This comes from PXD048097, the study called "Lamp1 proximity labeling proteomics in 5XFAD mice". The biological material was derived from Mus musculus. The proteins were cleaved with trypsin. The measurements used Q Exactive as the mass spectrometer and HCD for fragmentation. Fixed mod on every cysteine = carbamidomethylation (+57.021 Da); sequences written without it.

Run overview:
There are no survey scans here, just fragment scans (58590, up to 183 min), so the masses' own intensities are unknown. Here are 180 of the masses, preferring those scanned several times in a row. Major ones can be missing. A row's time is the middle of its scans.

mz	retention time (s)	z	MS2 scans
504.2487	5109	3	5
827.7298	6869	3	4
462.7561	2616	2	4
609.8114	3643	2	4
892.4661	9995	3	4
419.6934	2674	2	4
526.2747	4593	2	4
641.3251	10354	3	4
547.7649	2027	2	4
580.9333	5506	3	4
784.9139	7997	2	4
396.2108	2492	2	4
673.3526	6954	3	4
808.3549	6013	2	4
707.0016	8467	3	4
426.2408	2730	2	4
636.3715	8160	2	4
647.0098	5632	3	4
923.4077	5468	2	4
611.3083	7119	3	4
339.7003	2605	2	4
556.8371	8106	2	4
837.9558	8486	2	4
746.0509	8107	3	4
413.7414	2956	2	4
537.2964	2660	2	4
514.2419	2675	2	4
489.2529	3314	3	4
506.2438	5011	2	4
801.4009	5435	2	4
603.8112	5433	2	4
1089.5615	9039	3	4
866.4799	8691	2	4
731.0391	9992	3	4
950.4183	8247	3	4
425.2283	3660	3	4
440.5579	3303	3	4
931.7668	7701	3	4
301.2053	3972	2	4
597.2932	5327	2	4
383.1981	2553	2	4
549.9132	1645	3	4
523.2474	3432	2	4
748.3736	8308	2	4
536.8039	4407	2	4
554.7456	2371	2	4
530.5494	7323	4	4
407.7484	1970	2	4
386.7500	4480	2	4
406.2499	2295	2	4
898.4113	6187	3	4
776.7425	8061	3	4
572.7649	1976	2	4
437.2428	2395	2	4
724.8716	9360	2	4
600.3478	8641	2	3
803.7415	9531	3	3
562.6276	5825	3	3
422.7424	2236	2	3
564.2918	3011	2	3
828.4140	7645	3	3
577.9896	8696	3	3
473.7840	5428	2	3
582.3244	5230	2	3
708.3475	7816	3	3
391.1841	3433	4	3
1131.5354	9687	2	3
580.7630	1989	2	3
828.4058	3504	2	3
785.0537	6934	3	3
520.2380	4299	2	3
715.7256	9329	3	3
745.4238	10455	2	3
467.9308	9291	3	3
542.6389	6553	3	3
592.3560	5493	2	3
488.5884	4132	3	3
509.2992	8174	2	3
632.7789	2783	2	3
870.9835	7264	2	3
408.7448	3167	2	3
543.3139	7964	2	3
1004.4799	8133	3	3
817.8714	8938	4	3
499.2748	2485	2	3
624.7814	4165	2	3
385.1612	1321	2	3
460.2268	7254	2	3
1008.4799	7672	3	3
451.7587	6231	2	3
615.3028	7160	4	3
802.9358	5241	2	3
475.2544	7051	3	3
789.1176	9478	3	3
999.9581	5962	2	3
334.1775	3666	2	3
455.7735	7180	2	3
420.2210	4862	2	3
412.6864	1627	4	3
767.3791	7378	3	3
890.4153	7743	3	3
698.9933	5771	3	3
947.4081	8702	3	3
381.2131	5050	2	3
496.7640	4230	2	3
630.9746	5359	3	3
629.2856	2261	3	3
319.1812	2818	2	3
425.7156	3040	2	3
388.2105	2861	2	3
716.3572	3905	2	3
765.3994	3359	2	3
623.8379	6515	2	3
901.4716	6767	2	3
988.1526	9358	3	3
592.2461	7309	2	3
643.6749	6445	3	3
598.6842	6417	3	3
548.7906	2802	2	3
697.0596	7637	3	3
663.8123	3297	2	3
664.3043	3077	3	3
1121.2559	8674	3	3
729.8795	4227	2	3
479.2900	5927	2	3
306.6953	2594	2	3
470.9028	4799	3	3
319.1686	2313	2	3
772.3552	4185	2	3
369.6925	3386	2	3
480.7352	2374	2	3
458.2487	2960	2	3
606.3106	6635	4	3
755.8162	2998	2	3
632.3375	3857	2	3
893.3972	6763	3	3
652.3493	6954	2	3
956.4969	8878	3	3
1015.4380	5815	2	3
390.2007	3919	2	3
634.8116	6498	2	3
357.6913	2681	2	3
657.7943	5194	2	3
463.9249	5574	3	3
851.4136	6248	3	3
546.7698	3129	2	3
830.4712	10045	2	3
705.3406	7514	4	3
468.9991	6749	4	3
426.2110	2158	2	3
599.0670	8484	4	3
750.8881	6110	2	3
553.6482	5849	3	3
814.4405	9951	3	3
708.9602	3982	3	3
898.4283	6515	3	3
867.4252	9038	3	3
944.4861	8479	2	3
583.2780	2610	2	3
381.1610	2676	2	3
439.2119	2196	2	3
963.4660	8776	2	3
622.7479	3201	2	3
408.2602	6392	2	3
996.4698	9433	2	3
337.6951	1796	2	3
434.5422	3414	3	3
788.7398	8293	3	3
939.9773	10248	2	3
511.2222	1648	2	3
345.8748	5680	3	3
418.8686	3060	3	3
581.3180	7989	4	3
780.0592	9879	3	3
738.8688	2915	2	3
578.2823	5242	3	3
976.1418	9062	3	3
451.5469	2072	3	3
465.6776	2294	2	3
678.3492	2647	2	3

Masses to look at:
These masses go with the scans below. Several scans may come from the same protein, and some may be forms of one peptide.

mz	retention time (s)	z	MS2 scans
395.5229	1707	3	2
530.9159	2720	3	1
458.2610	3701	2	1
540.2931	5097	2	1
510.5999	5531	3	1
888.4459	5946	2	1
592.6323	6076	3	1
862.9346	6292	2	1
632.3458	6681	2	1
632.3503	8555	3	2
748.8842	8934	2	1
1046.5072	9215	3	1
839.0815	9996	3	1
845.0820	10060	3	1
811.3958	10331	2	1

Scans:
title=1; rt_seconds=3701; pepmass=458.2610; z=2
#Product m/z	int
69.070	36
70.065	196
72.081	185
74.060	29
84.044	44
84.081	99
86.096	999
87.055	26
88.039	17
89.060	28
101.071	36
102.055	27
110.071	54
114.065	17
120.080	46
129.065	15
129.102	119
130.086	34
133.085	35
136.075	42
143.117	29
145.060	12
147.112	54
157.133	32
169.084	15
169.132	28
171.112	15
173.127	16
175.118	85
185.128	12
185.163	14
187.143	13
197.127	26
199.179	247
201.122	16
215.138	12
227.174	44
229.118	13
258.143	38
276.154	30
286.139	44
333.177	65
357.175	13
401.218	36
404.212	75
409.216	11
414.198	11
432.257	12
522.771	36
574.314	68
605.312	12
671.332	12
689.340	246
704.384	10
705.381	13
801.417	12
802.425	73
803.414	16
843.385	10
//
Match: IIDGLAGEK - confident
Protein: von Willebrand factor A domain-containing protein 8 (Vwa8, Q8CC88)
Fragment matches: y1 (147.112), y2 (276.154), y3 (333.177), y4 (404.212), y6 (574.314), y7 (689.340), y8 (802.425), b2 (227.174), y1-H2O (129.102), y1-NH3 (130.086), y2-H2O (258.143), y7-H2O (671.332), a2 (199.179), AG-CO internal (101.071), AG internal (129.065), GL-CO internal (143.117), LA-CO internal (157.133), GL internal (171.112), LA internal (185.128), ID-CO internal (201.122), ID internal (229.118), IDG internal (286.139), DGLA internal (357.175), imm. E-H2O (84.044), imm. K-NH3 (84.081), imm. L/I (86.096), imm. D (88.039), imm. E (102.055)

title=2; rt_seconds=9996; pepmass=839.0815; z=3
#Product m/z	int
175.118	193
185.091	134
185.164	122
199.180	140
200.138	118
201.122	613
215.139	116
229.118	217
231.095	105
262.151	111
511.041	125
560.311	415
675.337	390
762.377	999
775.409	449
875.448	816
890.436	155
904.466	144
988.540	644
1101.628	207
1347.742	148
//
Match: DITTEEADEYFVIILSDANLSR isolated at M+1 - fairly confident
Protein: von Willebrand factor A domain-containing protein 8 (Vwa8, Q8CC88)
Fragment matches: y1 (175.118), y2 (262.151), y5 (560.311), y6 (675.337), y7 (762.377), y8 (875.448), y9 (988.540), y10 (1101.628), y12 (1347.742), b2 (229.118), y16-H2O++ (904.466), a2 (201.122), IT internal (215.139), TE internal (231.095)

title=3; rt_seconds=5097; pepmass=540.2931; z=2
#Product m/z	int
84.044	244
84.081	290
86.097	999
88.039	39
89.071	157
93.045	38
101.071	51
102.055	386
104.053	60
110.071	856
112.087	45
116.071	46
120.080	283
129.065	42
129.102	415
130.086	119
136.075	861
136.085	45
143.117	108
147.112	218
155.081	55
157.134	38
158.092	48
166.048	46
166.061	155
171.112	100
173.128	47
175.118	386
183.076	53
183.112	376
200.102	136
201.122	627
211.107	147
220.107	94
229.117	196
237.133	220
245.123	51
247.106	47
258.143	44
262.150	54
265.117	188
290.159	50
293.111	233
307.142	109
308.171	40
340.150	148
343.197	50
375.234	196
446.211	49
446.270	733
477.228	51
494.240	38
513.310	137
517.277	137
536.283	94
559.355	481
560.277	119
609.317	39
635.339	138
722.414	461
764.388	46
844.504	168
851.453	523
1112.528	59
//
Match: EVEYIALSR - fairly confident
Protein: von Willebrand factor A domain-containing protein 8 (Vwa8, Q8CC88)
Fragment matches: y1 (175.118), y2 (262.150), y3 (375.234), y4 (446.270), y5 (559.355), y6 (722.414), y7 (851.453), b2 (229.117), y1-NH3 (158.092), y2-NH3 (245.123), b2-H2O (211.107), b3-H2O (340.150), a1 (102.055), a2 (201.122), EY-CO internal (265.117), EY internal (293.111), imm. E-H2O (84.044), imm. L/I (86.097), imm. R-NH3 (112.087), imm. Y (136.075)

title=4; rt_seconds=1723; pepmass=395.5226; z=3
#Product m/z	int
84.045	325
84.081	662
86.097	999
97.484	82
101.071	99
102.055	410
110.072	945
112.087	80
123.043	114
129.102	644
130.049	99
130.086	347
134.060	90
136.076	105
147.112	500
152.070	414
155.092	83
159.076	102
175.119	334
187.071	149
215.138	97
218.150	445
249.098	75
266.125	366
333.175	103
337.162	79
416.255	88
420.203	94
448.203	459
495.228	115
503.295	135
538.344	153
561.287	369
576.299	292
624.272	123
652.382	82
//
Match: HQATGELDDAK - confident
Protein: von Willebrand factor A domain-containing protein 8 (Vwa8, Q8CC88)
Fragment matches: y1 (147.112), y2 (218.150), y3 (333.175), y4 (448.203), y5 (561.287), b2 (266.125), b3 (337.162), b5 (495.228), b6 (624.272), y1-H2O (129.102), y1-NH3 (130.086), b2-NH3 (249.098), b4-H2O (420.203), TG internal (159.076), GE internal (187.071), imm. E-H2O (84.045), imm. K-NH3 (84.081), imm. L/I (86.097), imm. Q (101.071), imm. E (102.055), imm. H (110.072)

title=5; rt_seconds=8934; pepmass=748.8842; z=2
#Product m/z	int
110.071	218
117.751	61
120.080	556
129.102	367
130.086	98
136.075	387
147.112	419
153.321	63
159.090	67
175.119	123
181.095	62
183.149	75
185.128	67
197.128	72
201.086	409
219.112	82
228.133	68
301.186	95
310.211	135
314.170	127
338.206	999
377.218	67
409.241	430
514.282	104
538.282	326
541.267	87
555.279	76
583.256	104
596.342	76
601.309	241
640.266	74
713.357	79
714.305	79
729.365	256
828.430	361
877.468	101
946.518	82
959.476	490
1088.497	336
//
Match: (-17.03)-QLLAEMVQSHMVK - confident
Protein: von Willebrand factor A domain-containing protein 8 (Vwa8, Q8CC88)
Fragment matches: y1 (147.112), y3 (377.218), y4 (514.282), y5 (601.309), y6 (729.365), y7 (828.430), y8 (959.476), y9 (1088.497), b3 (338.206), b4 (409.241), b5 (538.282), y1-H2O (129.102), y1-NH3 (130.086), a2 (197.128), a3 (310.211), LA internal (185.128), AE internal (201.086), VQ internal (228.133), LAE internal (314.170), imm. H (110.071)

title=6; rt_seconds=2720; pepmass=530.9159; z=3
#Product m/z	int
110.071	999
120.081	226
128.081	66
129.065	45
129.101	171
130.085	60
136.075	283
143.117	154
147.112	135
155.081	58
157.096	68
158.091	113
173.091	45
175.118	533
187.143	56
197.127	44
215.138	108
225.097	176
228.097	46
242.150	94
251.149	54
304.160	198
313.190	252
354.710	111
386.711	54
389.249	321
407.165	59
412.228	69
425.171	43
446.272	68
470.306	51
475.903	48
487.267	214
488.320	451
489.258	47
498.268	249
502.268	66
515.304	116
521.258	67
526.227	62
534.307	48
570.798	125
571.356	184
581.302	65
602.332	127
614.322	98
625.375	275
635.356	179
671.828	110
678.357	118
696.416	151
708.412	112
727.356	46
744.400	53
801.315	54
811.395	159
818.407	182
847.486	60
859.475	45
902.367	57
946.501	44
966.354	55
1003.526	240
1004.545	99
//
Match: M(+15.99)TDSHGSYAHVTIR - confident
Protein: von Willebrand factor A domain-containing protein 8 (Vwa8, Q8CC88)
Fragment matches: y1 (175.118), y3 (389.249), y4 (488.320), y5 (625.375), y5++ (313.190), y6 (696.416), y7 (859.475), y8 (946.501), y9 (1003.526), y9++ (502.268), y10++ (570.798), y11++ (614.322), y12++ (671.828), b9 (966.354), y1-NH3 (158.091), y4-H2O (470.306), TI-CO internal (187.143), TI-H2O internal (197.127), TI internal (215.138), SH internal (225.097), imm. H (110.071), imm. Y (136.075)

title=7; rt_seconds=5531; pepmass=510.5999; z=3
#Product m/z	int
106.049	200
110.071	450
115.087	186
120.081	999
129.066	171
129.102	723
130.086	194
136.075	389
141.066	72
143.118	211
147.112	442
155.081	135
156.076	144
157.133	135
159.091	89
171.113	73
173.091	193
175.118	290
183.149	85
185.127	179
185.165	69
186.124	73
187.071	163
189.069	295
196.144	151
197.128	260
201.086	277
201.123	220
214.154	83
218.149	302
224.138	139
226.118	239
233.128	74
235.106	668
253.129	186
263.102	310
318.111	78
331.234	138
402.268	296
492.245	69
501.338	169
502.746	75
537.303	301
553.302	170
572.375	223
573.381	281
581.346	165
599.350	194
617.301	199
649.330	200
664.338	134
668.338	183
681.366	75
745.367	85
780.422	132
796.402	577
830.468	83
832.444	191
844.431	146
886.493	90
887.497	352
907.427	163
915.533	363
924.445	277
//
Match: QLLAEMVQSHM(+15.99)VK - fairly confident
Protein: von Willebrand factor A domain-containing protein 8 (Vwa8, Q8CC88)
Fragment matches: y1 (147.112), y5 (617.301), y6 (745.367), y7 (844.431), y1-H2O (129.102), y1-NH3 (130.086), y6-CH4SO (681.366), b2-H2O (224.138), b5-H2O (537.303), b6-H2O (668.338), a2 (214.154), imm. H (110.071)

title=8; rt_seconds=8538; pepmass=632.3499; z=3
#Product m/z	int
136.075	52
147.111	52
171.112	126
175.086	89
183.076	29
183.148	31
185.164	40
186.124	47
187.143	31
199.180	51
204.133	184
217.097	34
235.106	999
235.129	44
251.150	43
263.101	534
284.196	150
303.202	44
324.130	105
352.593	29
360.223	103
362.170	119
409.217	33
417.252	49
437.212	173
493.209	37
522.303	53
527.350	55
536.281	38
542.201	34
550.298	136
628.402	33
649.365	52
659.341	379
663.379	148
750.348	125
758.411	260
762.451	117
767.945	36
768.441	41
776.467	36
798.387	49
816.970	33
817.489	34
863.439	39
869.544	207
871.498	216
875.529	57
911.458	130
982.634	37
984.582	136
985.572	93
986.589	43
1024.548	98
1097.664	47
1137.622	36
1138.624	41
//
Match: DFVLGEHLLLVGNQGVGK - confident
Protein: von Willebrand factor A domain-containing protein 8 (Vwa8, Q8CC88)
Fragment matches: y1 (147.111), y2 (204.133), y3 (303.202), y4 (360.223), y7 (659.341), y8 (758.411), y9 (871.498), y10 (984.582), y11 (1097.664), y16++ (816.970), b2 (263.101), b3 (362.170), b7 (798.387), b8 (911.458), b9 (1024.548), b10 (1137.622), y2-H2O (186.124), a2 (235.106), LG internal (171.112), HL internal (251.150), GEH internal (324.130), LGEH internal (437.212), b10 isotope (1138.624)

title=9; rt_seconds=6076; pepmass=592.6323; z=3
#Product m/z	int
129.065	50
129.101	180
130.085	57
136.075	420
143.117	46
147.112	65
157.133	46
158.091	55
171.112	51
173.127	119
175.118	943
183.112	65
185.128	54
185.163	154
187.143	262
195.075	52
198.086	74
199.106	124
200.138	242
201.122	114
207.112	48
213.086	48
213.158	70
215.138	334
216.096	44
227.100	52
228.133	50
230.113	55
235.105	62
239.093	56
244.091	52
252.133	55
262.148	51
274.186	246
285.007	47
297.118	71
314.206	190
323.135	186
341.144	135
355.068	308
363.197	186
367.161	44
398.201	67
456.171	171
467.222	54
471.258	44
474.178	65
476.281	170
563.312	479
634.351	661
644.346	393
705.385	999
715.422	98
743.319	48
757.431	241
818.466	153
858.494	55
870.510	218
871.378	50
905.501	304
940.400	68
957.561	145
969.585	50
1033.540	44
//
Match: ETQDPTAQSLAASLSTR - confident
Protein: von Willebrand factor A domain-containing protein 8 (Vwa8, Q8CC88)
Fragment matches: y1 (175.118), y3 (363.197), y4 (476.281), y5 (563.312), y6 (634.351), y7 (705.385), y8 (818.466), y9 (905.501), b4 (474.178), b7 (743.319), b8 (871.378), y1-NH3 (158.091), b2-H2O (213.086), b3-H2O (341.144), b4-H2O (456.171), b9-H2O (940.400), LA-CO internal (157.133), PT-CO internal (171.112), SL-CO internal (173.127), SL-H2O internal (183.112), LA internal (185.128), QS-H2O internal (198.086), PT internal (199.106), SL internal (201.122), QS internal (216.096), TQ internal (230.113), QD internal (244.091), PTAQ internal (398.201)

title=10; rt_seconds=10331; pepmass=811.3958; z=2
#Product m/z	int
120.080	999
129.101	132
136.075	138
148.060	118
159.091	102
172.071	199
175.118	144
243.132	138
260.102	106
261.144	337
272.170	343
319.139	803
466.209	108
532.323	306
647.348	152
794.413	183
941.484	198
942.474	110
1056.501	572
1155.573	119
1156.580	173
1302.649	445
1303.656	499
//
Match: NGFFVDFFDIFPR isolated at M+1 - confident
Protein: von Willebrand factor A domain-containing protein 8 (Vwa8, Q8CC88)
Fragment matches: y1 (175.118), y2 (272.170), y4 (532.323), y5 (647.348), y6 (794.413), y7 (941.484), y8 (1056.501), y9 (1155.573), y10 (1302.649), b2 (172.071), b3 (319.139), b4 (466.209), imm. F (120.080), y9 isotope (1156.580), y10 isotope (1303.656)

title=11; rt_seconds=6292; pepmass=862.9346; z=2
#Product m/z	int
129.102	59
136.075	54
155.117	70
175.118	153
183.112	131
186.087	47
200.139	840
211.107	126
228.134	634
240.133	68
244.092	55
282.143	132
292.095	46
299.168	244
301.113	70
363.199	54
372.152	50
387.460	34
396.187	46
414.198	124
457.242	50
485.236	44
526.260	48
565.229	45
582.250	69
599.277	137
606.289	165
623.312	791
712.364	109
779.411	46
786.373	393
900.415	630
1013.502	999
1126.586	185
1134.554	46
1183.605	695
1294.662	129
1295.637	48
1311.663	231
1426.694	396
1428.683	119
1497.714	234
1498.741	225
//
Match: NLADQGIINYPYSTR - confident
Protein: von Willebrand factor A domain-containing protein 8 (Vwa8, Q8CC88)
Fragment matches: y1 (175.118), y3 (363.199), y4 (526.260), y5 (623.312), y6 (786.373), y7 (900.415), y8 (1013.502), y9 (1126.586), y10 (1183.605), y11 (1311.663), y12 (1426.694), y13 (1497.714), b2 (228.134), b3 (299.168), b4 (414.198), b6 (599.277), b7 (712.364), y5-NH3 (606.289), b2-NH3 (211.107), b3-NH3 (282.143), b4-H2O (396.187), b6-NH3 (582.250), a2 (200.139), QG internal (186.087), DQ internal (244.092), DQG internal (301.113), ADQG internal (372.152), imm. Y (136.075)

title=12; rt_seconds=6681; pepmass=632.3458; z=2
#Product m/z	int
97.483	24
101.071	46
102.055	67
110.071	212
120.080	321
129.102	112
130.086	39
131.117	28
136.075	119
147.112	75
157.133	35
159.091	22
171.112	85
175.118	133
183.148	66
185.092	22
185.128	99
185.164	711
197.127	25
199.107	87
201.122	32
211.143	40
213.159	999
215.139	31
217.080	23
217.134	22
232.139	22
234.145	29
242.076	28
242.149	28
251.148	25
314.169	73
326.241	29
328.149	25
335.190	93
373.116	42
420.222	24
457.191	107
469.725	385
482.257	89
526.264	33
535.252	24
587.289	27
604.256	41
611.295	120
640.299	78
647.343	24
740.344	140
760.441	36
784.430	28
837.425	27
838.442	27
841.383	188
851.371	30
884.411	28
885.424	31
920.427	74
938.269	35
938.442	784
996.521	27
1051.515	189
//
Match: LVLPTEEFTSK - confident
Protein: von Willebrand factor A domain-containing protein 8 (Vwa8, Q8CC88)
Fragment matches: y1 (147.112), y2 (234.145), y3 (335.190), y4 (482.257), y5 (611.295), y6 (740.344), y7 (841.383), y8 (938.442), y8++ (469.725), y9 (1051.515), y9++ (526.264), b2 (213.159), b3 (326.241), y1-H2O (129.102), y1-NH3 (130.086), y8-H2O (920.427), a2 (185.164), PT-CO internal (171.112), LP-CO internal (183.148), PT internal (199.107), LP internal (211.143), PTE internal (328.149), PTEE internal (457.191), PTEEF internal (604.256), imm. E (102.055), imm. F (120.080)

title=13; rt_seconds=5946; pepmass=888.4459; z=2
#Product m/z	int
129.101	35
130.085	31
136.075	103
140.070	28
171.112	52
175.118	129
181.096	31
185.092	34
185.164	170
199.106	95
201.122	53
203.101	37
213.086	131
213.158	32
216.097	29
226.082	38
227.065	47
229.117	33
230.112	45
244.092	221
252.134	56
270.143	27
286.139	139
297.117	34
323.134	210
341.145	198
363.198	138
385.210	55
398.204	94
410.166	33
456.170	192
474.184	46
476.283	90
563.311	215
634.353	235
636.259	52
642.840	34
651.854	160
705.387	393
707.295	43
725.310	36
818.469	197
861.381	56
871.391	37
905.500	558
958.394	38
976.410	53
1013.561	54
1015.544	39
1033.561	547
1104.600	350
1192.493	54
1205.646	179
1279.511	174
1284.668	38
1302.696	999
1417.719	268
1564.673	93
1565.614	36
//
The same neutral mass as scan 9, at another charge, but 2 min earlier. Recurring here: scan 9's y1, y3, y4, y5, y6, y7, y8 and y9.
Match: ETQDPTAQSLAASLSTR - confident
Protein: von Willebrand factor A domain-containing protein 8 (Vwa8, Q8CC88)
Fragment matches: y1 (175.118), y3 (363.198), y4 (476.283), y5 (563.311), y6 (634.353), y7 (705.387), y8 (818.469), y9 (905.500), y10 (1033.561), y11 (1104.600), y12 (1205.646), y13 (1302.696), y13++ (651.854), y14 (1417.719), b4 (474.184), b8 (871.391), b9 (958.394), y10-H2O (1015.544), y13-H2O (1284.668), y13-H2O++ (642.840), b2-H2O (213.086), b3-H2O (341.145), b4-H2O (456.170), b7-H2O (725.310), a2 (203.101), PT-CO internal (171.112), PT-H2O internal (181.096), PT internal (199.106), SL internal (201.122), QS internal (216.097), TQ internal (230.112), QD internal (244.092), PTA-H2O internal (252.134), PTA internal (270.143), PTAQ internal (398.204)

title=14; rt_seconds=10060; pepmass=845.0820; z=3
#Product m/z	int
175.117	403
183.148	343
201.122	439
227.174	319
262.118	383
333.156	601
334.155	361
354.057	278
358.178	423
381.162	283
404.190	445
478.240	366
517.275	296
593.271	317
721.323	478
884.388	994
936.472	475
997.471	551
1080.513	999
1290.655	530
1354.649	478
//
Match: NFAALLGYSIEPIM(+15.99)LYQDMTAR - fairly confident
Protein: von Willebrand factor A domain-containing protein 8 (Vwa8, Q8CC88)
Fragment matches: y1 (175.117), y4 (478.240), y5 (593.271), y6 (721.323), y7 (884.388), y8 (997.471), y11 (1354.649), b2 (262.118), b3 (333.156), b4 (404.190), b5 (517.275), y9-CH4SO (1080.513), SI internal (201.122), LL internal (227.174), PIM(+15.99) internal (358.178)

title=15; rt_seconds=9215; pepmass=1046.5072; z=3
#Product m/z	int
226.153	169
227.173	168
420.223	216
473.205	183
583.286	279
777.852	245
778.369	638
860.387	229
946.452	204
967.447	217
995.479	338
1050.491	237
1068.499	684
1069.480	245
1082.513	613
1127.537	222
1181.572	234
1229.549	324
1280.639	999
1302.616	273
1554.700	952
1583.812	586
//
Match: ILSDENSHATIVVGFPDLM(+15.99)SPSEVYSWK - fairly confident
Protein: von Willebrand factor A domain-containing protein 8 (Vwa8, Q8CC88)
Fragment matches: y3 (420.223), y4 (583.286), y8 (995.479), y9 (1082.513), y10 (1229.549), y13 (1554.700), y13++ (777.852), b2 (227.173), b9 (967.447), b10 (1068.499), b11 (1181.572), b12 (1280.639), b15 (1583.812), b10-H2O (1050.491), PDLM(+15.99) internal (473.205)

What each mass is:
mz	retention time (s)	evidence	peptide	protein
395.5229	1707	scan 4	HQATGELDDAK	Vwa8
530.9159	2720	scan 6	M(+15.99)TDSHGSYAHVTIR	Vwa8
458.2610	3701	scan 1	IIDGLAGEK	Vwa8
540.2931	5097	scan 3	EVEYIALSR	Vwa8
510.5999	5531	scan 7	QLLAEMVQSHM(+15.99)VK	Vwa8
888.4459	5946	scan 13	ETQDPTAQSLAASLSTR	Vwa8
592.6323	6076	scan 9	ETQDPTAQSLAASLSTR	Vwa8
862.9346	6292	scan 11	NLADQGIINYPYSTR	Vwa8
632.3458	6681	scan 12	LVLPTEEFTSK	Vwa8
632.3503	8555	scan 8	DFVLGEHLLLVGNQGVGK	Vwa8
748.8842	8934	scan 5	(-17.03)-QLLAEMVQSHMVK	Vwa8
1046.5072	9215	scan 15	ILSDENSHATIVVGFPDLM(+15.99)SPSEVYSWK	Vwa8
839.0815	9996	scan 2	DITTEEADEYFVIILSDANLSR isolated at M+1	Vwa8
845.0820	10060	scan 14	NFAALLGYSIEPIM(+15.99)LYQDMTAR	Vwa8
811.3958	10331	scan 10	NGFFVDFFDIFPR isolated at M+1	Vwa8

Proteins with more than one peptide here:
- Scans 1, 2, 3, 4, 5, 6, 7, 8, 9, 10, 11, 12, 13, 14 and 15: 13 peptides of von Willebrand factor A domain-containing protein 8 (Vwa8, Q8CC88). These scans cover residues 129-137, 381-394, 428-440, 458-479, 643-659, 769-786, 963-977, 1146-1158, 1204-1214, 1358-1385, 1673-1692 and 1815-1836 of its 1905 residues.